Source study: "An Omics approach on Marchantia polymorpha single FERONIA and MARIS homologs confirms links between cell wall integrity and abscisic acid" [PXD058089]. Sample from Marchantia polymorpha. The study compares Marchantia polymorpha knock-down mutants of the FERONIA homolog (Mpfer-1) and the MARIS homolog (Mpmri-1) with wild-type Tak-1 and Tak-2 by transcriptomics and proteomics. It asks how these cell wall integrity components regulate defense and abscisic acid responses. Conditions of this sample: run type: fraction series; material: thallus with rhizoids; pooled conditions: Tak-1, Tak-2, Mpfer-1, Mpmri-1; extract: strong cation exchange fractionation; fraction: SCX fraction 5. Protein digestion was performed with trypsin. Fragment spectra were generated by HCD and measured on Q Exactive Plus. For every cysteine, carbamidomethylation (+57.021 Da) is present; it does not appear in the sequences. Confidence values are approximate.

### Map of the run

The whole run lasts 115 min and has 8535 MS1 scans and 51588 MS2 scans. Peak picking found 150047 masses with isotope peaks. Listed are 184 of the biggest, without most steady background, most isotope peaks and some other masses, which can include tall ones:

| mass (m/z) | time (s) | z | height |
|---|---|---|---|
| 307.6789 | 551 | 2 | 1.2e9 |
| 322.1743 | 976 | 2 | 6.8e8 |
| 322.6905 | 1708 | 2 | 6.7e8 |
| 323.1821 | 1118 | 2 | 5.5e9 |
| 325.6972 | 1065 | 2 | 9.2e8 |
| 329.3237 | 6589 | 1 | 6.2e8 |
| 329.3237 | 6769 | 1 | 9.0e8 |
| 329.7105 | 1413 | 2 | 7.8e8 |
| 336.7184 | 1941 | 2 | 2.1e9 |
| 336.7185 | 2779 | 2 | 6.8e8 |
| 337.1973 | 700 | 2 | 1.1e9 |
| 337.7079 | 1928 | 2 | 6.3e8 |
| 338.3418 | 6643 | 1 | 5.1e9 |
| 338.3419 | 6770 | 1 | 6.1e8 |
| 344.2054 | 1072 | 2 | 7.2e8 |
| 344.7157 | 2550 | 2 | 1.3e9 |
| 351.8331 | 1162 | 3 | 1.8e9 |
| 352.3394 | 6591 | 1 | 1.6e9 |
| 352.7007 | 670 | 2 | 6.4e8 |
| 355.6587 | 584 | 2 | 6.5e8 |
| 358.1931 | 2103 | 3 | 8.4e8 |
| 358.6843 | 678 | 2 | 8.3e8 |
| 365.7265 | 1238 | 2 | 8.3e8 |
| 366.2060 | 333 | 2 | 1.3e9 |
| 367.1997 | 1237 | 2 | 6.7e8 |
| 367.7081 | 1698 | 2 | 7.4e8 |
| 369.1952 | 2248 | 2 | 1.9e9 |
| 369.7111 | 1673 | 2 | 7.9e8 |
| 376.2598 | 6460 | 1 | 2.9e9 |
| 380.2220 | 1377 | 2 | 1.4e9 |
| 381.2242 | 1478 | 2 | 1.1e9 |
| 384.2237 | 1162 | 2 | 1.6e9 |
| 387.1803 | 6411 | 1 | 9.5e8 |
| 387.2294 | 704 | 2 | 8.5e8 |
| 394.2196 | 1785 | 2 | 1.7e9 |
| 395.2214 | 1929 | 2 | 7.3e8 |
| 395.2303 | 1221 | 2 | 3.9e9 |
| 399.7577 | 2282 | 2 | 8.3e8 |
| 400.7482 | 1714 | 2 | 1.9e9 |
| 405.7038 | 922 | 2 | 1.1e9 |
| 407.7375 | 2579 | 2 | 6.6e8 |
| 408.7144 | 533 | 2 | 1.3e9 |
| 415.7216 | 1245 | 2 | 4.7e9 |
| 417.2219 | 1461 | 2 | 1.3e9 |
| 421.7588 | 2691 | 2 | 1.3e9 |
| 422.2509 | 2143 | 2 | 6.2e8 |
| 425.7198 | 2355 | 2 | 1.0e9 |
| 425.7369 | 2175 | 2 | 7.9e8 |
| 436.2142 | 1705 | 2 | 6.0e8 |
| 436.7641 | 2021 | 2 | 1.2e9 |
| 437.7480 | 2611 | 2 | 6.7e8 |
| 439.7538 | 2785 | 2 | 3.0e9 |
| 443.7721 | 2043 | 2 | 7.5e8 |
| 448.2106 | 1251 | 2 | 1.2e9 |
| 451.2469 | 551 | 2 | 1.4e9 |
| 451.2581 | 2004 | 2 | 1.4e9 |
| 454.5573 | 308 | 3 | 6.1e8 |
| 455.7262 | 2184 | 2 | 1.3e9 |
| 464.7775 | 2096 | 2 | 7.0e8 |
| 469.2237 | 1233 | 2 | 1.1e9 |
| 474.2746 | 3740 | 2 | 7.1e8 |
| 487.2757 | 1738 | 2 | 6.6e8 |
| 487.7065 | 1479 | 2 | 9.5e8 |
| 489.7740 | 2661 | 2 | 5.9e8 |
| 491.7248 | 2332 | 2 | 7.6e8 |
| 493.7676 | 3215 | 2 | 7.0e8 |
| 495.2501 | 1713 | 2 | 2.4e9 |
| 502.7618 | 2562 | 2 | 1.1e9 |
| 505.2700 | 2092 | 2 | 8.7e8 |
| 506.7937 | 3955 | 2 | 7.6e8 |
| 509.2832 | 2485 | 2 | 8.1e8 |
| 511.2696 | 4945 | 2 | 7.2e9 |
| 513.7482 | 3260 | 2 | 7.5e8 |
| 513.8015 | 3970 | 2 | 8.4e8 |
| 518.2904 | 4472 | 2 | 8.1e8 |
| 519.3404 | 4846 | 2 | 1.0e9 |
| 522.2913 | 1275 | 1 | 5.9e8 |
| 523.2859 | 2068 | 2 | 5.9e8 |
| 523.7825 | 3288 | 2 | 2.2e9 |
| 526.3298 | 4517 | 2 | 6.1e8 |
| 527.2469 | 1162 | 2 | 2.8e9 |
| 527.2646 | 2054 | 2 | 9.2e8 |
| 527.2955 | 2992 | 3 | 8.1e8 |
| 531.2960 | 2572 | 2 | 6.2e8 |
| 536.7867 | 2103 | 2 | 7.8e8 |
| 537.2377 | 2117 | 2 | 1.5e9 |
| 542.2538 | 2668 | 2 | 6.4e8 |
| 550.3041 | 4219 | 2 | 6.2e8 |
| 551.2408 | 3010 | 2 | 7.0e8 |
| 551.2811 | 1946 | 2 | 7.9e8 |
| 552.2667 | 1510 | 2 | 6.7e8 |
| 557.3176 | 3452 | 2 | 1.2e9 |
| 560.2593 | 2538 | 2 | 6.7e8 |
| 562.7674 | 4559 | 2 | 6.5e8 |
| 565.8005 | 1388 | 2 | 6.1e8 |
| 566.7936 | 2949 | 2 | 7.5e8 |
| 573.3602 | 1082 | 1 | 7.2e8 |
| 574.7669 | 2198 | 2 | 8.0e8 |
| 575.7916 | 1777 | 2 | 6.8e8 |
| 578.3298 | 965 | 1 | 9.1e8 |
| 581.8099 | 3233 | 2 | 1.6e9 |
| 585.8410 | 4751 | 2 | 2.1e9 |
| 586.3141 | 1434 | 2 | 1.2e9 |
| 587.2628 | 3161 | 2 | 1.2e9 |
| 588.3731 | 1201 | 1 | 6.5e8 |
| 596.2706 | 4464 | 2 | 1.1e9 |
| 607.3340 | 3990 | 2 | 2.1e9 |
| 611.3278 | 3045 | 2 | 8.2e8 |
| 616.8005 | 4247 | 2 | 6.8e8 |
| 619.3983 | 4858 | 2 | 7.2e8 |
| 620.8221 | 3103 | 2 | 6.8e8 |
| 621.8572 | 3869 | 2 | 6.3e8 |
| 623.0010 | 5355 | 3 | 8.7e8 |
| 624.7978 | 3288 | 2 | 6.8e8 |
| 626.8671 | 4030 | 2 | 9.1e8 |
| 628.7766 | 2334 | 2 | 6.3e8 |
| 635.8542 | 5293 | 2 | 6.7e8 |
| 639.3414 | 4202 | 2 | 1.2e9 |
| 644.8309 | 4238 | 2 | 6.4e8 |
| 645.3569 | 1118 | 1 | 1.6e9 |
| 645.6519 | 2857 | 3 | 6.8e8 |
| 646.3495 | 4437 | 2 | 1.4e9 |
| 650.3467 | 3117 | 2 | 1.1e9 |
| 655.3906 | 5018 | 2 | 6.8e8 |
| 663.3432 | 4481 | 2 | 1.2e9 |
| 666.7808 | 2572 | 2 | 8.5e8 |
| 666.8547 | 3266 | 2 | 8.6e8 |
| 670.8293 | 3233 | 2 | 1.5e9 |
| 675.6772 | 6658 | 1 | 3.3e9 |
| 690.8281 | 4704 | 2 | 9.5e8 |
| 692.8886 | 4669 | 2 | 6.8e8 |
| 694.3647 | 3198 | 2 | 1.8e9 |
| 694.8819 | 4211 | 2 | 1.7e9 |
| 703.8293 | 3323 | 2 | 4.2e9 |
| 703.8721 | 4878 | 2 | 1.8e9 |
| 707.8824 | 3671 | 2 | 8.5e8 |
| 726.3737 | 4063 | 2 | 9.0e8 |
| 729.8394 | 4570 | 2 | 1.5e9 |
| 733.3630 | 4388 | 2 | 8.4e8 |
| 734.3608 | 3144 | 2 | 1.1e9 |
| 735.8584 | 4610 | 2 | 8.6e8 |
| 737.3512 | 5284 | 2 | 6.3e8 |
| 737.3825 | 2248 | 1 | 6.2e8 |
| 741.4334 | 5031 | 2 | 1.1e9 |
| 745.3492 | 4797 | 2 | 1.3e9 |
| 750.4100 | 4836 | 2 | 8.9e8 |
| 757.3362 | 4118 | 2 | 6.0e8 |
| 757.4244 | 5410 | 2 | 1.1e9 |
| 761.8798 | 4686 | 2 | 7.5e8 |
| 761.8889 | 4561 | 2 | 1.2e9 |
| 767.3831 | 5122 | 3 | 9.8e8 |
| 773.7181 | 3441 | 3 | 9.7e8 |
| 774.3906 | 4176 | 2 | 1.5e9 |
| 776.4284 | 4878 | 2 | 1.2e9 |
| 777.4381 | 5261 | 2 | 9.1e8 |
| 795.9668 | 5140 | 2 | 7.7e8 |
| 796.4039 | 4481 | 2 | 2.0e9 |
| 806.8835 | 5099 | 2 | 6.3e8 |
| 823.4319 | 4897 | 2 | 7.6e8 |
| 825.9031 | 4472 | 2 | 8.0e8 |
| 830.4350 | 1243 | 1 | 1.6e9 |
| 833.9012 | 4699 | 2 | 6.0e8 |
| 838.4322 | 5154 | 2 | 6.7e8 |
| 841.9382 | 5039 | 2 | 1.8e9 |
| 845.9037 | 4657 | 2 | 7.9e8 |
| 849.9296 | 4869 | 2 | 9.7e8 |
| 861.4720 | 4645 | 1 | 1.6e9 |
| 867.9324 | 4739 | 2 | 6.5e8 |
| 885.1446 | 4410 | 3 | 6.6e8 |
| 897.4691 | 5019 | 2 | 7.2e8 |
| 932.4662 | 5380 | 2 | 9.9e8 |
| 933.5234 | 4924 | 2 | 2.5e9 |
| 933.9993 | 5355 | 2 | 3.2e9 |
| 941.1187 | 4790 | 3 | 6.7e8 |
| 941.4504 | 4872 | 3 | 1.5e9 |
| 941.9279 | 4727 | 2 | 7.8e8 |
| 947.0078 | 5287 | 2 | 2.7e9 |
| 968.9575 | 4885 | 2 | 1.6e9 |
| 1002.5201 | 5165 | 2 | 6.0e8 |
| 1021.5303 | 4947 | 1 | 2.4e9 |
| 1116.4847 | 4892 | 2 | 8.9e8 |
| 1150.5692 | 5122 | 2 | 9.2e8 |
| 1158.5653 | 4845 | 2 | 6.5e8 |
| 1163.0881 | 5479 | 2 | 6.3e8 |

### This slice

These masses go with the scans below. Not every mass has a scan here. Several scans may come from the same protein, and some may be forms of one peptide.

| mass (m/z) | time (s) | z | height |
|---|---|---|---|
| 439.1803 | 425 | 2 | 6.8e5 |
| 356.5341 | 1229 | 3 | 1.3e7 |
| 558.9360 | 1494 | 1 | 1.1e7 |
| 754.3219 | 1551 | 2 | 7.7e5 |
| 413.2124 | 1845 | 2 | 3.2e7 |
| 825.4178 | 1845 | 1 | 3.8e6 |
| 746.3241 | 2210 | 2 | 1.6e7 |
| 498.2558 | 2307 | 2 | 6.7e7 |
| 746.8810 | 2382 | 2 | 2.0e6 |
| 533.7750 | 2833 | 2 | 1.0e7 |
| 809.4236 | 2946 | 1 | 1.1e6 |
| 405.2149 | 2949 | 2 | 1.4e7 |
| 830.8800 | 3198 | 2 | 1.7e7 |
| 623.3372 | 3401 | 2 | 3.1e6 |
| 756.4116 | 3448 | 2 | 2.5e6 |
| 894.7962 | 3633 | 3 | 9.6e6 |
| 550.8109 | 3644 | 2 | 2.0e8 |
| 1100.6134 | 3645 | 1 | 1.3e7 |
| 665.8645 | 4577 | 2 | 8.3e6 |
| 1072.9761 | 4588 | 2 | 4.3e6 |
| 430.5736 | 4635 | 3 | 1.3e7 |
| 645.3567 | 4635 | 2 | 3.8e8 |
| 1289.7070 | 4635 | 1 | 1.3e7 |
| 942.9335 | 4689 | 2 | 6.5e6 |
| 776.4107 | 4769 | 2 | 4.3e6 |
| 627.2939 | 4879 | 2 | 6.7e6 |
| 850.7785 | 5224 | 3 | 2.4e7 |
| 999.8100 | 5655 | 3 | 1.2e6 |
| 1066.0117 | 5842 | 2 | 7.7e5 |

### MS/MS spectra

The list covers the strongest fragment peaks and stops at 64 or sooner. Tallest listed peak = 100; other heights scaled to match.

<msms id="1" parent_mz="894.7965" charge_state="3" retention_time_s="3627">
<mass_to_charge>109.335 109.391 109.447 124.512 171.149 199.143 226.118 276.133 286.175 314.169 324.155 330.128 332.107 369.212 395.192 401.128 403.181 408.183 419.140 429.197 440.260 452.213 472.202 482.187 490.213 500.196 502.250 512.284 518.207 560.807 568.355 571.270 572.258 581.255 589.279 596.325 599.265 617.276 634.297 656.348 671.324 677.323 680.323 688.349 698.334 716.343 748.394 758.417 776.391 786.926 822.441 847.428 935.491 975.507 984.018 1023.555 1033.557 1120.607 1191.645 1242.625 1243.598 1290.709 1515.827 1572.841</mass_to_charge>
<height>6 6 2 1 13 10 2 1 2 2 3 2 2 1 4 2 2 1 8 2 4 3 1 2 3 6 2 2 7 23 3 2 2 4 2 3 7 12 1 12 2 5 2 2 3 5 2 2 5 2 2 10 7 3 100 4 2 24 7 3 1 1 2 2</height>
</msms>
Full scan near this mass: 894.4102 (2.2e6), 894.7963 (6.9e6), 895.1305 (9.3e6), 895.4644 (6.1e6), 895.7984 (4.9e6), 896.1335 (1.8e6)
Interpretation: VVSTDDVPPEAGPQVAPPAASEKPAPR, 99%
Protein: Alpha-amylase (AXG93_3911s1400, A0A176W325)
Annotated peaks: y(4) 440.26, y(5) 568.36, y(10) 1023.56, y(10)^2+ 512.28, y(11) 1120.61, y(11)^2+ 560.81, y(12) 1191.65, y(12)^2+ 596.33, y(13) 1290.71, y(15) 1515.83, y(15)^2+ 758.42, y(16) 1572.84, y(16)^2+ 786.93, y(17)^2+ 822.44, y(19)^2+ 935.49, y(20)^2+ 984.02, y(21)^2+ 1033.56, y(25)^2+ 1242.63, b(2) 199.14, b(3) 286.18, b(5) 502.25, b(6) 617.28, b(7) 716.34, y(20)-NH3^2+ 975.51, b(4)-H2O 369.21, b(6)-H2O 599.27, b(7)-H2O 698.33, a(2) 171.15, a(6) 589.28, a(7) 688.35, internal PQ 226.12, internal PPE 324.16, internal DDV 330.13, internal TDD 332.11, internal PPEA 395.19, internal VSTD 403.18, internal STDD 419.14, internal PPEAG 452.21

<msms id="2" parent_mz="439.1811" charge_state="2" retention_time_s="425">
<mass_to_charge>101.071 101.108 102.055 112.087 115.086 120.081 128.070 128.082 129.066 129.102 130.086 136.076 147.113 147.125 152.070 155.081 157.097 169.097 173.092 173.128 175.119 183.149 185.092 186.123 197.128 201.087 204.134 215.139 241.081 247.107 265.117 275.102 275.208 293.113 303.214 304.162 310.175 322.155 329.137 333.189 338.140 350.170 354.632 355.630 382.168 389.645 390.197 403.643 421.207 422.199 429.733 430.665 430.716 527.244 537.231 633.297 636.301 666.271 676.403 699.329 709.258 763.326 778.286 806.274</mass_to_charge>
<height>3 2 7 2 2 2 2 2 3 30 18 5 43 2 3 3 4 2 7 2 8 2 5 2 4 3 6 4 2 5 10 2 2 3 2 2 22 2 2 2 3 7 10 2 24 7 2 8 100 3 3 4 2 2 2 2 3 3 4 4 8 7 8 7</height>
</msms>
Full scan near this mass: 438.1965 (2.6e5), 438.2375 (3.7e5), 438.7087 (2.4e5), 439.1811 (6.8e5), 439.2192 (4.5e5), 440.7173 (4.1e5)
Interpretation: no peptide assigned

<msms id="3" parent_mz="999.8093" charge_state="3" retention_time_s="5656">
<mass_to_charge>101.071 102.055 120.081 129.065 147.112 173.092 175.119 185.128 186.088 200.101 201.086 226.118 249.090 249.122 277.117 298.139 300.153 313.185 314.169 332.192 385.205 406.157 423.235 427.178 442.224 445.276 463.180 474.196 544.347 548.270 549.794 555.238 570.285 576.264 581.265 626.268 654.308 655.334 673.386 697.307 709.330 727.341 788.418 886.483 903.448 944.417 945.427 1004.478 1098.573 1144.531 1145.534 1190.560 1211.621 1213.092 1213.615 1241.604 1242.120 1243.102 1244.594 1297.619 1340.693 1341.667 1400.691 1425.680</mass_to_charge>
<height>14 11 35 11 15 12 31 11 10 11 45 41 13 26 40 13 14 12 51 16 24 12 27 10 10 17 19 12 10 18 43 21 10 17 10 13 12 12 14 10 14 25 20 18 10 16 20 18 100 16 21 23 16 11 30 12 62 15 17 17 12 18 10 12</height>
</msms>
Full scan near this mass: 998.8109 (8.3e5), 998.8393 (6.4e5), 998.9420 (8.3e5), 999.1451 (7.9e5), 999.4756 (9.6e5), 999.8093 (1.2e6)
Interpretation: unknown

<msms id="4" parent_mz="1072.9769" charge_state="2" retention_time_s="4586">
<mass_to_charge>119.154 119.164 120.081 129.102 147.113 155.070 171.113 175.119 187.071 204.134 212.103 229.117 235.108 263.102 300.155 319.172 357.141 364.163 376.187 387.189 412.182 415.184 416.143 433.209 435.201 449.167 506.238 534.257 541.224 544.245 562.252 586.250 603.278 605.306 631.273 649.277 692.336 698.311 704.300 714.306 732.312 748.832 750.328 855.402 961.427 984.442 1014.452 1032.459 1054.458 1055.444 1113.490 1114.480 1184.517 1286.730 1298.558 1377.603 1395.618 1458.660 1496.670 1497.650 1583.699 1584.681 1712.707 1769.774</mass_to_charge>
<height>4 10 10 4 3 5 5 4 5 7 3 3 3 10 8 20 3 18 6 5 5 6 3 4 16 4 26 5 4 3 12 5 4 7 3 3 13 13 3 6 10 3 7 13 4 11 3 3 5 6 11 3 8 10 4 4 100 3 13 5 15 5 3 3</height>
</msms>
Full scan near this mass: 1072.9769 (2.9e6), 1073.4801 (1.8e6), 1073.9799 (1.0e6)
Interpretation: FDLGESTPNAEEYSVAACGK, 99%
Protein: Alpha-amylase (AXG93_3911s1400, A0A176W325)
Annotated peaks: y(1) 147.11, y(2) 204.13, y(3) 364.16, y(4) 435.20, y(5) 506.24, y(6) 605.31, y(7) 692.34, y(8) 855.40, y(9) 984.44, y(10) 1113.49, y(11) 1184.52, y(12) 1298.56, y(13) 1395.62, y(13)^2+ 698.31, y(14) 1496.67, y(14)^2+ 748.83, y(15) 1583.70, y(17) 1769.77, b(2) 263.10, b(3) 376.19, b(4) 433.21, b(5) 562.25, b(6) 649.28, b(7) 750.33, b(9) 961.43, b(10) 1032.46, y(1)-H2O 129.10, y(13)-H2O 1377.60, b(5)-H2O 544.25, b(6)-H2O 631.27, b(7)-H2O 732.31, b(10)-H2O 1014.45, a(2) 235.11, a(5) 534.26, internal LG 171.11, internal GE 187.07, internal PN 212.10, internal DL 229.12, internal LGE 300.16, internal LGES 387.19, internal PNAE 412.18, internal DLGE 415.18, internal PNAEE 541.22, Imm-F 120.08

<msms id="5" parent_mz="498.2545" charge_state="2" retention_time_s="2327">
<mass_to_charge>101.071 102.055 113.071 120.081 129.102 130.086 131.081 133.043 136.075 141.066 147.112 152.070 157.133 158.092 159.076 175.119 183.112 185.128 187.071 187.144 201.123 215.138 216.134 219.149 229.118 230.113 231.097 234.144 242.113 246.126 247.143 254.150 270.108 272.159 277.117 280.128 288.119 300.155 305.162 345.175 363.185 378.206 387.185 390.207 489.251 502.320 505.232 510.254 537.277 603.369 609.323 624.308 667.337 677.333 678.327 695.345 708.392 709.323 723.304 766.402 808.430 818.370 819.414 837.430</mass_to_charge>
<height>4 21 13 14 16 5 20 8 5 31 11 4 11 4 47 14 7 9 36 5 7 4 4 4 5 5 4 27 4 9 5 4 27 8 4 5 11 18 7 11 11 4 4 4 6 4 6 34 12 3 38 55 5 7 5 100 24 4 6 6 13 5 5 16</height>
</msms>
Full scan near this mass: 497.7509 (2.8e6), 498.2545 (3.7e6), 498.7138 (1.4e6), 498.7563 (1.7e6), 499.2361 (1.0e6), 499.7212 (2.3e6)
Interpretation: GTEVVFESK, 99%
Protein: Ketol-acid reductoisomerase, chloroplastic (Mp_1g12950, A0AAF6APK1)
Annotated peaks: y(1) 147.11, y(2) 234.14, y(3) 363.19, y(4) 510.25, y(5) 609.32, y(5)^2+ 305.16, y(6) 708.39, y(7) 837.43, b(2) 159.08, b(3) 288.12, b(4) 387.19, y(1)-H2O 129.10, y(1)-NH3 130.09, y(2)-H2O 216.13, y(3)-H2O 345.18, y(7)-H2O 819.41, b(2)-H2O 141.07, b(3)-H2O 270.11, a(2) 131.08, precursor-H2O^2+ 489.25, internal EV-CO 201.12, internal VF-CO 219.15, internal EV 229.12, internal TE 231.10, internal VF 247.14, internal FE 277.12, Imm-E 102.06, Imm-F 120.08

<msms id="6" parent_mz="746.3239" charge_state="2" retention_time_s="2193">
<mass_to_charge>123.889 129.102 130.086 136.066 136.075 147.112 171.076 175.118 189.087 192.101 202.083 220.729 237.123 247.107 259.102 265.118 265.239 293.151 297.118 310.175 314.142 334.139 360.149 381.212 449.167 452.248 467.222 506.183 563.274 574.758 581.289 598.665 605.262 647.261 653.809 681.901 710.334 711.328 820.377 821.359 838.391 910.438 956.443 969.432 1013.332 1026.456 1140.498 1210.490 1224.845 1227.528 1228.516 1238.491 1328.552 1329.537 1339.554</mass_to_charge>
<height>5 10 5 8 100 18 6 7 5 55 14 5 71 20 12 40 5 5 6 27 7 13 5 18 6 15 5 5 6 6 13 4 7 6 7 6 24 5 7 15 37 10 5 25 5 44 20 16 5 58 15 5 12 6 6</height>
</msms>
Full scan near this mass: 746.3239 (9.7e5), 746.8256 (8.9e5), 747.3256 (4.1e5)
Interpretation: YTSNGMQEEAAYK, 99%
Protein: Ketol-acid reductoisomerase, chloroplastic (Mp_1g12950, A0AAF6APK1)
Annotated peaks: y(1) 147.11, y(2) 310.18, y(3) 381.21, y(4) 452.25, y(5) 581.29, y(6) 710.33, y(7) 838.39, y(8) 969.43, y(9) 1026.46, y(10) 1140.50, y(11) 1227.53, b(2) 265.12, y(1)-H2O 129.10, y(1)-NH3 130.09, y(2)-NH3 293.15, y(7)-H2O 820.38, y(7)-NH3 821.36, y(11)-NH3 1210.49, y(11)-H2O^2+ 605.26, b(2)-H2O 247.11, b(3)-H2O 334.14, b(4)-NH3 449.17, b(5)-NH3 506.18, a(2) 237.12, internal TS-H2O 171.08, internal TS 189.09, internal SN 202.08, internal SNG 259.10, internal TSNG 360.15, Imm-Y 136.08

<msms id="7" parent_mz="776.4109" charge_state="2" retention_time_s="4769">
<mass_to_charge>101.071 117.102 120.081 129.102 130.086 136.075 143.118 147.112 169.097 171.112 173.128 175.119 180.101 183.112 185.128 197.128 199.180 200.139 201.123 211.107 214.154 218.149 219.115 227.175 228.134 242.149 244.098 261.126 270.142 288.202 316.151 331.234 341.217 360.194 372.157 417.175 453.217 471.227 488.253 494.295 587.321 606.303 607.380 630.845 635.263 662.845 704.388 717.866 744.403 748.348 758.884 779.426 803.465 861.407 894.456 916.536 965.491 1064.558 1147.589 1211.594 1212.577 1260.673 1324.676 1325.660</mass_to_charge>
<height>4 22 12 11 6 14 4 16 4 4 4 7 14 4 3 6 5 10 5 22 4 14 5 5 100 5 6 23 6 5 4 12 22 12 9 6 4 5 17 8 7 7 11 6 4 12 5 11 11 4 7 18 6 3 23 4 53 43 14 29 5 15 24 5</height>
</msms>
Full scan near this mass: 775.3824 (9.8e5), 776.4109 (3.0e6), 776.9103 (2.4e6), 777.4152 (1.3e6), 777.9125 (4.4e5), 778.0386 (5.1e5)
Interpretation: VQIM[Oxidation]VADGDLYLAK, 99%
Protein: Alpha-amylase (AXG93_3911s1400, A0A176W325)
Annotated peaks: y(1) 147.11, y(2) 218.15, y(3) 331.23, y(4) 494.30, y(5) 607.38, y(7) 779.43, y(8) 894.46, y(9) 965.49, y(10) 1064.56, y(11) 1211.59, y(11)^2+ 606.30, y(12) 1324.68, y(12)^2+ 662.85, b(2) 228.13, b(3) 341.22, b(4) 488.25, b(5) 587.32, y(1)-H2O 129.10, y(1)-NH3 130.09, y(2)-NH3 201.12, y(11)-CH4SO 1147.59, y(12)-CH4SO 1260.67, y(12)-CH4SO^2+ 630.85, y(13)-H2O^2+ 717.87, b(2)-NH3 211.11, b(4)-NH3 471.23, a(2) 200.14, precursor-CH4SO^2+ 744.40, internal VA-CO 143.12, internal VA 171.11, internal LA 185.13, internal QI-CO 214.15, internal QI 242.15, internal IM[Oxidation] 261.13, internal IM[Oxidation]V 360.19, Imm-Q 101.07, Imm-Y 136.08

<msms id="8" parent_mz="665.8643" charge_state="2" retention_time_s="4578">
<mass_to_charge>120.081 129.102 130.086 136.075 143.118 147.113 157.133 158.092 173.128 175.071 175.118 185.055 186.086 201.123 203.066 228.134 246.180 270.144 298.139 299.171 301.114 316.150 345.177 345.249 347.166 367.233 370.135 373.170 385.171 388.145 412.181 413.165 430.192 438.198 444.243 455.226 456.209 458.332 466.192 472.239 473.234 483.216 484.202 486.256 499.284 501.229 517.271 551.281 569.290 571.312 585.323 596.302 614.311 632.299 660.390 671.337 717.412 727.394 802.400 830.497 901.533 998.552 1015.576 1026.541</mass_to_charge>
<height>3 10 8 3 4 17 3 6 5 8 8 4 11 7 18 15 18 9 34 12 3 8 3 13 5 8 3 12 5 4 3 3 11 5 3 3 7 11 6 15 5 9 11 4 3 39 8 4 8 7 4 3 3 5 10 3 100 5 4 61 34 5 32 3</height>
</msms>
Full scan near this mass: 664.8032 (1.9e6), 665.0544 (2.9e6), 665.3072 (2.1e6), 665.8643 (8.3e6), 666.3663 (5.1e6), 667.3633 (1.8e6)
Interpretation: DSLNAIGSDIVVK, 99%
Protein: Ketol-acid reductoisomerase, chloroplastic (Mp_1g12950, A0AAF6APK1)
Annotated peaks: y(1) 147.11, y(2) 246.18, y(3) 345.25, y(4) 458.33, y(6) 660.39, y(7) 717.41, y(8) 830.50, y(9) 901.53, y(10) 1015.58, b(2) 203.07, b(3) 316.15, b(4) 430.19, b(5) 501.23, b(6) 614.31, b(7) 671.34, y(1)-H2O 129.10, y(1)-NH3 130.09, y(10)-NH3 998.55, y(10)-H2O^2+ 499.28, b(2)-H2O 185.06, b(3)-H2O 298.14, b(4)-H2O 412.18, b(4)-NH3 413.17, b(5)-H2O 483.22, b(5)-NH3 484.20, b(6)-H2O 596.30, a(2) 175.07, a(5) 473.23, internal NA-CO 158.09, internal SL-CO 173.13, internal NA 186.09, internal SL 201.12, internal LN 228.13, internal LNA 299.17, internal IGSD 373.17

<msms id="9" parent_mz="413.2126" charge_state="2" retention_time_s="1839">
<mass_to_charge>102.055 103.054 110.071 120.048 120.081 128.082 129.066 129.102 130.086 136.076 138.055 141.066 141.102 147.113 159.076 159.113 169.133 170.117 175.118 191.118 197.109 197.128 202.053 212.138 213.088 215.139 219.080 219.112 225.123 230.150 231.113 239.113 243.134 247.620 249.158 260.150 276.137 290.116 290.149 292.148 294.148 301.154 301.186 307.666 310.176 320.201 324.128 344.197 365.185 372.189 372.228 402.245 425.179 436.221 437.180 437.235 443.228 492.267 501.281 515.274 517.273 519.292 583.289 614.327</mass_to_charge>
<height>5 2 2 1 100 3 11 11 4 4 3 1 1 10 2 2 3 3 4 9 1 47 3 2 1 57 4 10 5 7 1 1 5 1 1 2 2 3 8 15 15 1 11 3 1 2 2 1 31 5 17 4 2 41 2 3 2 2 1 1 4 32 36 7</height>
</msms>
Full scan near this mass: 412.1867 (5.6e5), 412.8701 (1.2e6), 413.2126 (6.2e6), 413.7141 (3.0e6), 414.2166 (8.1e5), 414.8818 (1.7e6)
Interpretation: EIFAAM[Oxidation]K, 99%
Protein: Ketol-acid reductoisomerase, chloroplastic (Mp_1g12950, A0AAF6APK1)
Annotated peaks: y(1) 147.11, y(2) 294.15, y(3) 365.19, y(4) 436.22, y(5) 583.29, y(5)^2+ 292.15, b(2) 243.13, y(1)-H2O 129.10, y(1)-NH3 130.09, y(2)-CH4SO 230.15, y(2)-H2O 276.14, y(3)-CH4SO 301.19, y(5)-CH4SO 519.29, y(5)-CH4SO^2+ 260.15, b(2)-H2O 225.12, b(3)-H2O 372.19, b(4)-H2O 443.23, a(1) 102.06, a(2) 215.14, internal FA-CO 191.12, internal AM[Oxidation] 219.08, internal FA 219.11, internal AAM[Oxidation] 290.12, internal FAA 290.15, Imm-F 120.08

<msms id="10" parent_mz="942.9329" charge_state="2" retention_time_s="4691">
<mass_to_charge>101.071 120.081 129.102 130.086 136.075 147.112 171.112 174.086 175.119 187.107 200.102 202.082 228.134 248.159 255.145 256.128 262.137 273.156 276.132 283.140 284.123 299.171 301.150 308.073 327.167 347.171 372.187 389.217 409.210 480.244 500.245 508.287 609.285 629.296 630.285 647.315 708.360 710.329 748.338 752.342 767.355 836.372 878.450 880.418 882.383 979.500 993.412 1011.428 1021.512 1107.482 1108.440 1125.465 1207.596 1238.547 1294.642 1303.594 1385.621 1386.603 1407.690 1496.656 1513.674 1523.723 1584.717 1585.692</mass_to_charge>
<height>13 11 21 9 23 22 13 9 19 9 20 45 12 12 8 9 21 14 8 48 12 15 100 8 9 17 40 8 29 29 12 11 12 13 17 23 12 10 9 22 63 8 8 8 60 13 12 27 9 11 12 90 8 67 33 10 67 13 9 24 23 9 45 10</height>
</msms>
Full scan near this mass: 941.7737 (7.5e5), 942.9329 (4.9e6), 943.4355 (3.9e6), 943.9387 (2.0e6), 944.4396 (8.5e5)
Interpretation: NSVAQFINEN[Deamidated]GTEAFDK, 99%
Protein: HVA22-like protein (Mp_1g15330, A0AAF6AQF4)
Annotated peaks: y(1) 147.11, y(2) 262.14, y(3) 409.21, y(4) 480.24, y(5) 609.29, y(6) 710.33, y(7) 767.36, y(8) 882.38, y(9) 1011.43, y(10) 1125.47, y(11) 1238.55, y(12) 1385.62, y(13) 1513.67, y(14) 1584.72, b(2) 202.08, b(3) 301.15, b(4) 372.19, b(5) 500.25, b(6) 647.32, y(1)-H2O 129.10, y(1)-NH3 130.09, y(9)-H2O 993.41, y(10)-NH3 1108.44, y(13)-NH3 1496.66, y(13)-H2O^2+ 748.34, b(3)-H2O 283.14, b(3)-NH3 284.12, b(6)-H2O 629.30, b(6)-NH3 630.29, a(2) 174.09, a(3) 273.16, internal VA 171.11, internal SV 187.11, internal AQ 200.10, internal IN 228.13, internal QF 276.13, internal VAQ 299.17, internal AQF 347.17, internal QFI 389.22, Imm-Q 101.07, Imm-F 120.08

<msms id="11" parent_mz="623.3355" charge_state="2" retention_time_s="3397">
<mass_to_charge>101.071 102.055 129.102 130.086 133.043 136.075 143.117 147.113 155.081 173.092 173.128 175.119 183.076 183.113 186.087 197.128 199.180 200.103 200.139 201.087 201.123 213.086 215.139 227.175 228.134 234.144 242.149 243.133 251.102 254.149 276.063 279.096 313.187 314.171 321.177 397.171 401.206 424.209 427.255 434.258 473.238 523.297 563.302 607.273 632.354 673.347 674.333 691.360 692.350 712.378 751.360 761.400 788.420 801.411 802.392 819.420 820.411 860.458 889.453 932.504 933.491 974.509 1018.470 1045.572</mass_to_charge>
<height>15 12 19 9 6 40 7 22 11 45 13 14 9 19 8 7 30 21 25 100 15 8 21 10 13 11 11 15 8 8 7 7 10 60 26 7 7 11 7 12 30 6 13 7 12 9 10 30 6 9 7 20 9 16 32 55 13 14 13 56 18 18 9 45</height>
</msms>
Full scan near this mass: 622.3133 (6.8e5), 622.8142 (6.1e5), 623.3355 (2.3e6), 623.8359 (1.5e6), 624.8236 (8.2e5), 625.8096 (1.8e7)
Interpretation: VTANVEQVMVR, 90%
Protein: Non-specific serine/threonine protein kinase (Mp_5g23620, A0AAF6BLJ2)
Annotated peaks: y(1) 175.12, y(5) 632.35, y(6) 761.40, y(7) 860.46, y(8) 974.51, b(2) 201.12, b(2)-H2O 183.11, b(3)-H2O 254.15, a(2) 173.13, Imm-Q 101.07, Imm-E 102.06

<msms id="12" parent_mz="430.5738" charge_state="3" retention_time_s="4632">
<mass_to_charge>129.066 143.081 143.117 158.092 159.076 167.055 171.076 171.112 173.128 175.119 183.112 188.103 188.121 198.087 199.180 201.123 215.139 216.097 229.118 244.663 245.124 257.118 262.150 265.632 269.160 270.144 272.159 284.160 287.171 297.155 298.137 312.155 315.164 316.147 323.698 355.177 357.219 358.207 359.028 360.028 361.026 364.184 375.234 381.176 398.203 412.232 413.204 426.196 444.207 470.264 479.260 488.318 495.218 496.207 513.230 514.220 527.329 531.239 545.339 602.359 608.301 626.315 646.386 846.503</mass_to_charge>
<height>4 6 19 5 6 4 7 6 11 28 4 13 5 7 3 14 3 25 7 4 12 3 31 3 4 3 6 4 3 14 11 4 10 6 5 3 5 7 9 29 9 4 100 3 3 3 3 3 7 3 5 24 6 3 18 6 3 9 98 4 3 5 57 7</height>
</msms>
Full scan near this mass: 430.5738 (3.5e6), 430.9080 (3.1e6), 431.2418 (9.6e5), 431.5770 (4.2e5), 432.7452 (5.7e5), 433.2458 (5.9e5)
Interpretation: NTVESITGIISR, 99%
Protein: Ketol-acid reductoisomerase, chloroplastic (Mp_1g12950, A0AAF6APK1)
Annotated peaks: y(1) 175.12, y(2) 262.15, y(3) 375.23, y(3)^2+ 188.12, y(4) 488.32, y(4)^2+ 244.66, y(5) 545.34, y(6) 646.39, y(6)^2+ 323.70, y(8) 846.50, b(2) 216.10, b(3) 315.16, b(4) 444.21, b(5) 531.24, y(1)-NH3 158.09, y(2)-NH3 245.12, y(3)-NH3 358.21, y(5)-H2O 527.33, b(2)-H2O 198.09, b(3)-H2O 297.16, b(3)-NH3 298.14, b(4)-H2O 426.20, b(5)-H2O 513.23, b(6)-H2O 626.32, a(2) 188.10, a(3) 287.17, internal GI-CO 143.12, internal TG 159.08, internal GI 171.11, internal TV-CO 173.13, internal TV-H2O 183.11, internal TV 201.12, internal IT 215.14, internal VE 229.12, internal ITG 272.16, internal VES 316.15

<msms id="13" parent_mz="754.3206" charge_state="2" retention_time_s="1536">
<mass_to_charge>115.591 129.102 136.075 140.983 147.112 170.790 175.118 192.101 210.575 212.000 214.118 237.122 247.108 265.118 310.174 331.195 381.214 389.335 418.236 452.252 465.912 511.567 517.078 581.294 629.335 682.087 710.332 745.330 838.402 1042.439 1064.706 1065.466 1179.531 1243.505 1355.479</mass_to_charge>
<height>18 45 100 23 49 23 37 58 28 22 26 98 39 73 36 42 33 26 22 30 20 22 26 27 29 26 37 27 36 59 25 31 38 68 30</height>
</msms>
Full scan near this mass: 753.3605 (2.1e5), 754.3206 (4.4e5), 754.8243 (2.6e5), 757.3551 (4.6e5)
Compared with scan 6, this peptide measures about 15.99 Da heavier. Recurring here: that scan's b(2), y(1), y(2), y(3), y(4), y(5), y(6) and y(7). Shifted by that mass: scan 6's y(9) to 1042.44, y(11) to 1243.51.
Interpretation: YTSNGM[Oxidation]QEEAAYK, 99%
Protein: Ketol-acid reductoisomerase, chloroplastic (Mp_1g12950, A0AAF6APK1)
Annotated peaks: y(1) 147.11, y(2) 310.17, y(3) 381.21, y(4) 452.25, y(5) 581.29, y(6) 710.33, y(7) 838.40, y(9) 1042.44, y(11) 1243.51, b(2) 265.12, y(1)-H2O 129.10, y(11)-CH4SO 1179.53, b(2)-H2O 247.11, a(2) 237.12, precursor-H2O^2+ 745.33, Imm-Y 136.08

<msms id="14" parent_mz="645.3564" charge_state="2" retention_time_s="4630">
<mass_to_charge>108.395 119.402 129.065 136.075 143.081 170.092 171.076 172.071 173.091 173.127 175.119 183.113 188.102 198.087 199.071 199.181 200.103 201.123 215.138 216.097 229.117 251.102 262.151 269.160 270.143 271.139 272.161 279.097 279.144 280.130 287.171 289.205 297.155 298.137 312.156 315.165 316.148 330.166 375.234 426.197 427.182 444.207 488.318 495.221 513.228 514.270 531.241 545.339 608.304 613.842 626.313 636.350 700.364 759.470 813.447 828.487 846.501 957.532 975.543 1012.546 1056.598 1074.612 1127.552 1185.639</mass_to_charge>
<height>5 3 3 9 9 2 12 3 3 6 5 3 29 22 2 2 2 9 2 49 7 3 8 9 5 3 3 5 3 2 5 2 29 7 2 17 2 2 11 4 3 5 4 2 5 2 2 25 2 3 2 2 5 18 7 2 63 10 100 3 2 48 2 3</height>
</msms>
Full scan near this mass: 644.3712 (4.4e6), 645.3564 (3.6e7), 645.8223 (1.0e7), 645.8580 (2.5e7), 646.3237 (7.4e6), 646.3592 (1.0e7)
The same neutral mass as scan 12, at another charge and at about the same time. The peaks in common include scan 12's b(4), b(5), y(1), y(2), y(3), y(4), y(5) and y(8).
Interpretation: NTVESITGIISR, 99%
Protein: Ketol-acid reductoisomerase, chloroplastic (Mp_1g12950, A0AAF6APK1)
Annotated peaks: y(1) 175.12, y(2) 262.15, y(3) 375.23, y(4) 488.32, y(5) 545.34, y(7) 759.47, y(8) 846.50, y(9) 975.54, y(10) 1074.61, b(2) 216.10, b(3) 315.17, b(4) 444.21, b(5) 531.24, y(8)-H2O 828.49, y(9)-H2O 957.53, y(10)-H2O 1056.60, b(2)-H2O 198.09, b(2)-NH3 199.07, b(3)-H2O 297.16, b(3)-NH3 298.14, b(4)-H2O 426.20, b(4)-NH3 427.18, b(5)-H2O 513.23, b(6)-H2O 626.31, a(2) 188.10, a(3) 287.17, precursor-H2O^2+ 636.35, internal TV-CO 173.13, internal TV-H2O 183.11, internal TV 201.12, internal IT 215.14, internal VE 229.12, internal ITG 272.16, internal TVE-H2O 312.16, internal VES 316.15, internal TVE 330.17

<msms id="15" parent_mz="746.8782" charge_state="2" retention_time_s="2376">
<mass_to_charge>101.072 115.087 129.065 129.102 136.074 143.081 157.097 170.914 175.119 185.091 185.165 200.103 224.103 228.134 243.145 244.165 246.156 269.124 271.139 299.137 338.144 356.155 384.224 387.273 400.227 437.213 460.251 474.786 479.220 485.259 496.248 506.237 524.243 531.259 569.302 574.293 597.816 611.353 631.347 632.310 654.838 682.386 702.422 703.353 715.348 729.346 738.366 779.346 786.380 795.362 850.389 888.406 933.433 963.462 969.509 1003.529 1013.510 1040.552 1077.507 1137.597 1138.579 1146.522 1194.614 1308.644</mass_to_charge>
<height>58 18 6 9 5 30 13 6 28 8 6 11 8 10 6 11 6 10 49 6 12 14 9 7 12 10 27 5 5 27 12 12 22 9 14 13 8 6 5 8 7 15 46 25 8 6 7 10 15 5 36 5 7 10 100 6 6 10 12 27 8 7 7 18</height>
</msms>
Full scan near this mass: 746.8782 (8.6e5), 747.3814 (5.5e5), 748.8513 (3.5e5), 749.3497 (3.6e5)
Interpretation: SPGGGPAPGQLNPSTR, 99%
Protein: Non-specific serine/threonine protein kinase (Mp_5g23620, A0AAF6BLJ2)
Annotated peaks: y(1) 175.12, y(4) 460.25, y(5) 574.29, y(9) 969.51, y(9)^2+ 485.26, y(10) 1040.55, y(11) 1137.60, y(11)^2+ 569.30, y(12) 1194.61, y(12)^2+ 597.82, y(14) 1308.64, y(14)^2+ 654.84, y(15)^2+ 703.35, b(2) 185.09, b(4) 299.14, b(5) 356.16, b(7) 524.24, b(3)-H2O 224.10, b(5)-H2O 338.14, b(7)-H2O 506.24, a(2) 157.10, a(4) 271.14, a(7) 496.25, precursor-NH3^2+ 738.37, internal LN 228.13, internal PGGG 269.12, internal PGGGPA 437.21, Imm-Q 101.07

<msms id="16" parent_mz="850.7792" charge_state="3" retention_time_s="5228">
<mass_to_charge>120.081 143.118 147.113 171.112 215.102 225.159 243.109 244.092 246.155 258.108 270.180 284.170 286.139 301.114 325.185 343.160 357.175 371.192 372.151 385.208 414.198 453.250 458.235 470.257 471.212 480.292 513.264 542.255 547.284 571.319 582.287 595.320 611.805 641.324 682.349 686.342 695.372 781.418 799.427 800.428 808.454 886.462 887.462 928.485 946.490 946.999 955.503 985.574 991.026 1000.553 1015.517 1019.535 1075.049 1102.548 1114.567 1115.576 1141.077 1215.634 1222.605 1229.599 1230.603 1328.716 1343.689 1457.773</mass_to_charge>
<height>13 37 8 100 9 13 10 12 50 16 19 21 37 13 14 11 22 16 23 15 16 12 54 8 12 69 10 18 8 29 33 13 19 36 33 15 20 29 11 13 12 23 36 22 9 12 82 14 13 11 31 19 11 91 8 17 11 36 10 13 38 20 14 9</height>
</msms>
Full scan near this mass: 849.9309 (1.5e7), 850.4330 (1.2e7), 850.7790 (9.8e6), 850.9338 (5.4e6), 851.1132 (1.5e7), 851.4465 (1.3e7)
Interpretation: VAVDQGAPINQELISSFVSDPVHK, 99%
Protein: Ketol-acid reductoisomerase, chloroplastic (Mp_1g12950, A0AAF6APK1)
Annotated peaks: y(1) 147.11, y(2) 284.17, y(4) 480.29, y(5) 595.32, y(6) 682.35, y(7) 781.42, y(8) 928.49, y(9) 1015.52, y(10) 1102.55, y(11) 1215.63, y(12) 1328.72, y(13) 1457.77, y(17)^2+ 955.50, y(18)^2+ 991.03, y(19)^2+ 1019.54, y(21)^2+ 1141.08, b(2) 171.11, b(3) 270.18, b(4) 385.21, b(5) 513.26, b(7) 641.32, b(12) 1222.61, y(17)-H2O^2+ 946.49, y(20)-NH3^2+ 1075.05, a(2) 143.12, internal VD 215.10, internal NQ 243.11, internal DQ 244.09, internal QE 258.11, internal AVD 286.14, internal DQG 301.11, internal PIN 325.19, internal VDQ 343.16, internal QEL 371.19, internal NQE 372.15, internal AVDQ 414.20, internal PINQE 582.29, internal PINQEL 695.37, Imm-F 120.08, y(17)-H2O^2+ isotope 947.00

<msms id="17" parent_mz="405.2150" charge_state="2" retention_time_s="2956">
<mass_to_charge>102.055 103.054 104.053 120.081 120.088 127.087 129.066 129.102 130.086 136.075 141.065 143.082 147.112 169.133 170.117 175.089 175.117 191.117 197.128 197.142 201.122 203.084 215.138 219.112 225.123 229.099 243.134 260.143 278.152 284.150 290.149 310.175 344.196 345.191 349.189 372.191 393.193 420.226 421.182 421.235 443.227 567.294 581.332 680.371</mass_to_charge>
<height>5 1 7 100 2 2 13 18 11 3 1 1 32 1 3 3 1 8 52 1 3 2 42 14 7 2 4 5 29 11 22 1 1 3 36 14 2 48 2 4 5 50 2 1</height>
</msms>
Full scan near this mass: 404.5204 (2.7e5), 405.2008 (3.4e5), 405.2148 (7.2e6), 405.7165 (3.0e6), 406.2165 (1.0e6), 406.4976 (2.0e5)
Against scan 9, this peptide measures about 16.00 Da lighter. The peaks in common include that scan's b(2) and y(1). Shifted by that mass, divided by the ion's charge: scan 9's y(2) to 278.15, y(3) to 349.19, y(4) to 420.23, y(5) to 567.29, y(5)^2+ to 284.15.
Interpretation: EIFAAMK, 99%
Protein: Ketol-acid reductoisomerase, chloroplastic (Mp_1g12950, A0AAF6APK1)
Annotated peaks: y(1) 147.11, y(2) 278.15, y(3) 349.19, y(4) 420.23, y(5) 567.29, y(5)^2+ 284.15, y(6) 680.37, b(2) 243.13, y(1)-H2O 129.10, y(1)-NH3 130.09, y(2)-H2O 260.14, b(2)-H2O 225.12, b(3)-H2O 372.19, b(4)-H2O 443.23, a(1) 102.06, a(2) 215.14, internal AA 143.08, internal AM-CO 175.09, internal FA-CO 191.12, internal AM 203.08, internal FA 219.11, internal FAA 290.15, Imm-M 104.05, Imm-F 120.08

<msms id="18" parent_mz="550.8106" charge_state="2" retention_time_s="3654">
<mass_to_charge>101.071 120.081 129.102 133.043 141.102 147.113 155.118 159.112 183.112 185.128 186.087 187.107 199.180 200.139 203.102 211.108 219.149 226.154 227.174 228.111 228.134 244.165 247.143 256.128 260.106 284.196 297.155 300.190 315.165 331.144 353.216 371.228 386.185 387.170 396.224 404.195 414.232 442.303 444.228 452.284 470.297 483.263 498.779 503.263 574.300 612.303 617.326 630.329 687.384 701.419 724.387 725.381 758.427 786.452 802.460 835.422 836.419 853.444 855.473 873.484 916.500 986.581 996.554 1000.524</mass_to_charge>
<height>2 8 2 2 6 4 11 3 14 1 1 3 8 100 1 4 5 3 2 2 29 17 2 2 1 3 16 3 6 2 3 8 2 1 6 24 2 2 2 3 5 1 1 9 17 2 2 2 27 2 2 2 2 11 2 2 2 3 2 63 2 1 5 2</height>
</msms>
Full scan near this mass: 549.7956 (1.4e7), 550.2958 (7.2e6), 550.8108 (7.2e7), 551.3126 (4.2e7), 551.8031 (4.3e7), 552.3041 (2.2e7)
Interpretation: NISVIAVCPK, 99%
Protein: Ketol-acid reductoisomerase, chloroplastic (Mp_1g12950, A0AAF6APK1)
Annotated peaks: y(1) 147.11, y(2) 244.17, y(3) 404.20, y(4) 503.26, y(5) 574.30, y(6) 687.38, y(7) 786.45, y(8) 873.48, b(2) 228.13, b(3) 315.17, b(4) 414.23, y(1)-H2O 129.10, y(2)-H2O 226.15, y(3)-H2O 386.19, y(3)-NH3 387.17, y(8)-H2O 855.47, b(2)-NH3 211.11, b(3)-H2O 297.16, b(4)-H2O 396.22, a(2) 200.14, internal SV-CO 159.11, internal IA 185.13, internal SV 187.11, internal VC 260.11, internal VIA 284.20, internal ISV 300.19, internal AVC 331.14, internal SVIA 371.23, internal IAVC 444.23, Imm-C(cam) 133.04

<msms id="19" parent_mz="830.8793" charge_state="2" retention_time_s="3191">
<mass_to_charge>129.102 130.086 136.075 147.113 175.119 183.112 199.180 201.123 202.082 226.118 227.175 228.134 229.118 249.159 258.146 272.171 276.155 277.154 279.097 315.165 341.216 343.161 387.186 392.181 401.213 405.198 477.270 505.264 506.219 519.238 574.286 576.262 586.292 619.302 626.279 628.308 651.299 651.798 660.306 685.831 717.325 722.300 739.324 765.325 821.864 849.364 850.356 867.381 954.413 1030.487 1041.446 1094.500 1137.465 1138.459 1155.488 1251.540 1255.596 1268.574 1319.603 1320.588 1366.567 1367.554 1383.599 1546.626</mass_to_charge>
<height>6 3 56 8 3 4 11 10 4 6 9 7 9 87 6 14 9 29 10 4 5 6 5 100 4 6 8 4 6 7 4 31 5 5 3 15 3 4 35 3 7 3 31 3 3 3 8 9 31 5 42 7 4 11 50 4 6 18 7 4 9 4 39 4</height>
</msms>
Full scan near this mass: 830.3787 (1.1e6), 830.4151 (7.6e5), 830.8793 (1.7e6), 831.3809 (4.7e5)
Interpretation: LYDLNSSQYGNEEK isolated at M+1, 99%
Protein: Alpha-amylase (AXG93_3911s1400, A0A176W325)
Annotated peaks: y(1) 147.11, y(2) 276.16, y(3) 405.20, y(4) 519.24, y(5) 576.26, y(6) 739.32, y(7) 867.38, y(8) 954.41, y(9) 1041.45, y(10) 1155.49, y(11) 1268.57, y(12) 1383.60, b(2) 277.15, b(3) 392.18, b(4) 505.26, b(5) 619.30, y(1)-H2O 129.10, y(1)-NH3 130.09, y(2)-H2O 258.15, y(3)-H2O 387.19, y(6)-NH3 722.30, y(7)-H2O 849.36, y(7)-NH3 850.36, y(10)-NH3 1138.46, y(11)-NH3 1251.54, y(11)-NH3^2+ 626.28, y(13)-NH3^2+ 765.33, a(2) 249.16, a(4) 477.27, precursor-NH3^2+ 821.86, internal DL-CO 201.12, internal NS 202.08, internal LN 228.13, internal DL 229.12, internal YD 279.10, internal LNS 315.17, internal DLN 343.16, Imm-Y 136.08

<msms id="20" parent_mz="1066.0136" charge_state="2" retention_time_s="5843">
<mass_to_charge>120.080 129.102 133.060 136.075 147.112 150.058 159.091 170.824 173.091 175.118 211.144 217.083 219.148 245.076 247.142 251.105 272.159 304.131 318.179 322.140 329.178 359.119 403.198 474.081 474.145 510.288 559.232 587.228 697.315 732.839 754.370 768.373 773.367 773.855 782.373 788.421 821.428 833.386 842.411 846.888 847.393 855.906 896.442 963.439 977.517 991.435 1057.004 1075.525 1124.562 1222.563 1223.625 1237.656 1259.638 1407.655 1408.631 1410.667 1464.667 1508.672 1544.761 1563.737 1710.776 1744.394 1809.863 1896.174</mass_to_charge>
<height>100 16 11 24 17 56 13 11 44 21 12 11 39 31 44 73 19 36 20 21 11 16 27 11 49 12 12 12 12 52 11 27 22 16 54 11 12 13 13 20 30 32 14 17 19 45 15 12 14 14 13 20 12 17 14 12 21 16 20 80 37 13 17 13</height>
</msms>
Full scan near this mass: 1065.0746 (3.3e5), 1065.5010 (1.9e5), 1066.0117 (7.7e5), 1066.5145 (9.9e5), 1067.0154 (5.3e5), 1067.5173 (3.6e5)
Interpretation: DENDLGPLHPFTAGVFVATM, 99%
Protein: Ketol-acid reductoisomerase, chloroplastic (Mp_1g12950, A0AAF6APK1)
Annotated peaks: y(1) 150.06, y(2) 251.11, y(3) 322.14, y(9) 896.44, b(2) 245.08, b(3) 359.12, b(4) 474.15, b(5) 587.23, b(9) 991.44, b(13) 1407.66, b(14) 1464.67, b(14)^2+ 732.84, b(15) 1563.74, b(15)^2+ 782.37, b(16)^2+ 855.91, b(17) 1809.86, y(3)-H2O 304.13, y(4)-H2O 403.20, b(15)-H2O^2+ 773.37, b(15)-NH3^2+ 773.86, b(16)-NH3^2+ 847.39, a(2) 217.08, a(5) 559.23, precursor-H2O^2+ 1057.00, internal TA 173.09, internal PL 211.14, internal VF-CO 219.15, internal VF 247.14, internal VAT 272.16, internal FVA 318.18, internal TAGV 329.18, Imm-F 120.08

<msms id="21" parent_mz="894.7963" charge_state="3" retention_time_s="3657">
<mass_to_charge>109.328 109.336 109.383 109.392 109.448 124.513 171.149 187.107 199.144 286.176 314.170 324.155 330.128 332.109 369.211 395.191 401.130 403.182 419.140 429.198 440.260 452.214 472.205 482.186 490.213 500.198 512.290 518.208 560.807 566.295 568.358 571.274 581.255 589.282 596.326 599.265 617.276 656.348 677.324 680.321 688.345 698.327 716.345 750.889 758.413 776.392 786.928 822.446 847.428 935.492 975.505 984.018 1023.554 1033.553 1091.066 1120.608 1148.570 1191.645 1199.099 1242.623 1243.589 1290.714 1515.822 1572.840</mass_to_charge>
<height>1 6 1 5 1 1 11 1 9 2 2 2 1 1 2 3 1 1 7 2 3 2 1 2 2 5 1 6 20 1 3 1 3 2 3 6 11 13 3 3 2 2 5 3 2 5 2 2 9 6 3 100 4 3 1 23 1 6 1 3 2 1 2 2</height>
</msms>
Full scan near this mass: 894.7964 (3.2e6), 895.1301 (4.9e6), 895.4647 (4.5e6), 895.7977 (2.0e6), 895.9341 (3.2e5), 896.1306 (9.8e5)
Same precursor as scan 1. Recurring here: scan 1's y(15)^2+, y(16), y(16)^2+, y(17)^2+, y(19)^2+, y(20)^2+, y(21)^2+ and y(25)^2+.
Interpretation: VVSTDDVPPEAGPQVAPPAASEKPAPR, 99%
Protein: Alpha-amylase (AXG93_3911s1400, A0A176W325)
Annotated peaks: y(4) 440.26, y(5) 568.36, y(10) 1023.55, y(11) 1120.61, y(11)^2+ 560.81, y(12) 1191.65, y(12)^2+ 596.33, y(13) 1290.71, y(15) 1515.82, y(15)^2+ 758.41, y(16) 1572.84, y(16)^2+ 786.93, y(17)^2+ 822.45, y(19)^2+ 935.49, y(20)^2+ 984.02, y(21)^2+ 1033.55, y(22)^2+ 1091.07, y(23)^2+ 1148.57, y(24)^2+ 1199.10, y(25)^2+ 1242.62, b(2) 199.14, b(3) 286.18, b(6) 617.28, b(7) 716.35, y(20)-NH3^2+ 975.51, b(4)-H2O 369.21, b(6)-H2O 599.27, b(7)-H2O 698.33, a(2) 171.15, a(6) 589.28, a(7) 688.35, internal VS 187.11, internal PPE 324.16, internal DDV 330.13, internal TDD 332.11, internal PPEA 395.19, internal VSTD 403.18, internal STDD 419.14, internal PPEAG 452.21

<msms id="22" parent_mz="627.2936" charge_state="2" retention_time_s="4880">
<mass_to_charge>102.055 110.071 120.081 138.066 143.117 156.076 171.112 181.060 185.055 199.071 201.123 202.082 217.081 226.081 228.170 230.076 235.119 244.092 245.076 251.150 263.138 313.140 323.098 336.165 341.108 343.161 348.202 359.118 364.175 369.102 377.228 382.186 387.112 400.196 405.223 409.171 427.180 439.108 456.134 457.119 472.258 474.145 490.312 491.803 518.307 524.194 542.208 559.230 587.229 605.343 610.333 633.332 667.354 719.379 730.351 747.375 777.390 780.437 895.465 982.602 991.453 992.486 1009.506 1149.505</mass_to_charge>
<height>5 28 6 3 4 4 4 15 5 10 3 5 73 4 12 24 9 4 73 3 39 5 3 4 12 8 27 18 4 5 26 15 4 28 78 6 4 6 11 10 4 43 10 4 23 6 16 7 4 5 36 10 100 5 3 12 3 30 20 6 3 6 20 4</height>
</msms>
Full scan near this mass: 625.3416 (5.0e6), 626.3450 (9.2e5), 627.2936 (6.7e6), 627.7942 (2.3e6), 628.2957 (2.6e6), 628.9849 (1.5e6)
Against scan 20, this peptide measures about 877.44 Da lighter. Recurring here: scan 20's b(2), b(3), b(4), b(5) and b(9).
Interpretation: DENDLGPLHPF, 99%
Protein: Ketol-acid reductoisomerase, chloroplastic (Mp_1g12950, A0AAF6APK1)
Annotated peaks: y(2) 263.14, y(3) 400.20, y(5) 610.33, y(6) 667.35, y(7) 780.44, y(8) 895.47, y(9) 1009.51, b(2) 245.08, b(3) 359.12, b(4) 474.15, b(5) 587.23, b(9) 991.45, y(3)-H2O 382.19, y(9)-NH3 992.49, b(3)-H2O 341.11, b(4)-H2O 456.13, b(4)-NH3 457.12, a(2) 217.08, a(5) 559.23, internal LG-CO 143.12, internal LG 171.11, internal ND-CO 202.08, internal EN-H2O 226.08, internal ND 230.08, internal HP 235.12, internal EN 244.09, internal LH 251.15, internal NDL 343.16, internal PLH 348.20, internal GPLH 405.22, Imm-E 102.06, Imm-H 110.07, Imm-F 120.08

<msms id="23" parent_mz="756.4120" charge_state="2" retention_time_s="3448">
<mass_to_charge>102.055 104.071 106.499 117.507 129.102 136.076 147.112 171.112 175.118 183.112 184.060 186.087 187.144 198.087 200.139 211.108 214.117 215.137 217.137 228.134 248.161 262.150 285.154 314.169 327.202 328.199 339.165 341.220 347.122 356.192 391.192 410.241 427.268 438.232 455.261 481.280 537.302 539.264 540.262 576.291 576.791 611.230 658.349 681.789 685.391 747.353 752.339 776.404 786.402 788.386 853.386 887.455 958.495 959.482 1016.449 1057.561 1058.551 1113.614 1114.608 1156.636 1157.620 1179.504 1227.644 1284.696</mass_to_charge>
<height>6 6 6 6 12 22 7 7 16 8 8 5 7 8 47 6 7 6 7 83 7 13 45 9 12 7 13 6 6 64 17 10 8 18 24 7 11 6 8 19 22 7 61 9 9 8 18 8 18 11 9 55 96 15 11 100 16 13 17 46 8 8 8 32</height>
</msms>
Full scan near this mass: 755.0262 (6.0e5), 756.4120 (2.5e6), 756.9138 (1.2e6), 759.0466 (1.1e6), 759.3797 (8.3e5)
Interpretation: NLGAVVATQPAVESR, 99%
Protein: Non-specific serine/threonine protein kinase (Mp_5g23620, A0AAF6BLJ2)
Annotated peaks: y(1) 175.12, y(2) 262.15, y(3) 391.19, y(6) 658.35, y(7) 786.40, y(8) 887.46, y(9) 958.50, y(10) 1057.56, y(11) 1156.64, y(13) 1284.70, b(2) 228.13, b(3) 285.15, b(4) 356.19, b(5) 455.26, b(2)-NH3 211.11, b(4)-NH3 339.17, b(5)-NH3 438.23, b(6)-NH3 537.30, a(2) 200.14, a(4) 328.20, a(5) 427.27, internal LG 171.11, internal GAVV 327.20, internal LGAV 341.22, Imm-E 102.06

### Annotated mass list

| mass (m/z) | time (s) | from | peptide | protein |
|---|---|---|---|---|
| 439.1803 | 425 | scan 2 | unknown | - |
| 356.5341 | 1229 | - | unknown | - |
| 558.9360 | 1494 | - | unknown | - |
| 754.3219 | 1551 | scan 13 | YTSNGM[Oxidation]QEEAAYK | Ketol-acid reductoisomerase, chloroplastic (A0AAF6APK1) |
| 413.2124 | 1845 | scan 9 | EIFAAM[Oxidation]K | Ketol-acid reductoisomerase, chloroplastic (A0AAF6APK1) |
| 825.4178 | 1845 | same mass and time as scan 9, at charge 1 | EIFAAM[Oxidation]K | Ketol-acid reductoisomerase, chloroplastic (A0AAF6APK1) |
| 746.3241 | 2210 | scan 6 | YTSNGMQEEAAYK | Ketol-acid reductoisomerase, chloroplastic (A0AAF6APK1) |
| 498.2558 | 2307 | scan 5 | GTEVVFESK | Ketol-acid reductoisomerase, chloroplastic (A0AAF6APK1) |
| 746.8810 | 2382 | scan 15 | SPGGGPAPGQLNPSTR | Non-specific serine/threonine protein kinase (A0AAF6BLJ2) |
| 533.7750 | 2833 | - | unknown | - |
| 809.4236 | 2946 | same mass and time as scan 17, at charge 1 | EIFAAMK | Ketol-acid reductoisomerase, chloroplastic (A0AAF6APK1) |
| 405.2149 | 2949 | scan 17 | EIFAAMK | Ketol-acid reductoisomerase, chloroplastic (A0AAF6APK1) |
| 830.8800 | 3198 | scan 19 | LYDLNSSQYGNEEK isolated at M+1 | Alpha-amylase (A0A176W325) |
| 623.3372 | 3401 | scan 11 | VTANVEQVMVR | Non-specific serine/threonine protein kinase (A0AAF6BLJ2) |
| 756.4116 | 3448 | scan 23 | NLGAVVATQPAVESR | Non-specific serine/threonine protein kinase (A0AAF6BLJ2) |
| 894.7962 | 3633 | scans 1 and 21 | VVSTDDVPPEAGPQVAPPAASEKPAPR | Alpha-amylase (A0A176W325) |
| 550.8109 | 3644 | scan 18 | NISVIAVCPK | Ketol-acid reductoisomerase, chloroplastic (A0AAF6APK1) |
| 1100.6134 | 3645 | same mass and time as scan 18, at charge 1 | NISVIAVCPK | Ketol-acid reductoisomerase, chloroplastic (A0AAF6APK1) |
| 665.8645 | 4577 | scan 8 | DSLNAIGSDIVVK | Ketol-acid reductoisomerase, chloroplastic (A0AAF6APK1) |
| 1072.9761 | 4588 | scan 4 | FDLGESTPNAEEYSVAACGK | Alpha-amylase (A0A176W325) |
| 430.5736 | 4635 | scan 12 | NTVESITGIISR | Ketol-acid reductoisomerase, chloroplastic (A0AAF6APK1) |
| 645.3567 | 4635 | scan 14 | NTVESITGIISR | Ketol-acid reductoisomerase, chloroplastic (A0AAF6APK1) |
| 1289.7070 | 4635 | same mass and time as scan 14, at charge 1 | NTVESITGIISR | Ketol-acid reductoisomerase, chloroplastic (A0AAF6APK1) |
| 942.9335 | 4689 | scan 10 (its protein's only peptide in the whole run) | NSVAQFINEN[Deamidated]GTEAFDK | HVA22-like protein (A0AAF6AQF4) (rests on one peptide) |
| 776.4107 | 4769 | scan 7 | VQIM[Oxidation]VADGDLYLAK | Alpha-amylase (A0A176W325) |
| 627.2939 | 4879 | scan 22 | DENDLGPLHPF | Ketol-acid reductoisomerase, chloroplastic (A0AAF6APK1) |
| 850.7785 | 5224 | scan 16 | VAVDQGAPINQELISSFVSDPVHK | Ketol-acid reductoisomerase, chloroplastic (A0AAF6APK1) |
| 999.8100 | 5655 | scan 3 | unknown | - |
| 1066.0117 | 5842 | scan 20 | DENDLGPLHPFTAGVFVATM | Ketol-acid reductoisomerase, chloroplastic (A0AAF6APK1) |

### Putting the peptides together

- Scans 1, 4, 7, 19 and 21: 4 peptides of Alpha-amylase (AXG93_3911s1400, A0A176W325). These scans cover residues 71-97, 162-175, 453-466 and 479-498 of its 519 residues.
- Scans 5, 6, 8, 9, 12, 13, 14, 16, 17, 18, 20 and 22: 9 peptides of Ketol-acid reductoisomerase, chloroplastic (Mp_1g12950, A0AAF6APK1). These scans cover residues 84-92, 147-159, 212-218, 244-253, 339-363, 454-473 and 543-566 of its 595 residues.
- Scans 11, 15 and 23: 3 peptides of Non-specific serine/threonine protein kinase (Mp_5g23620, A0AAF6BLJ2). These scans cover residues 182-197, 2306-2320 and 3916-3926 of its 3977 residues.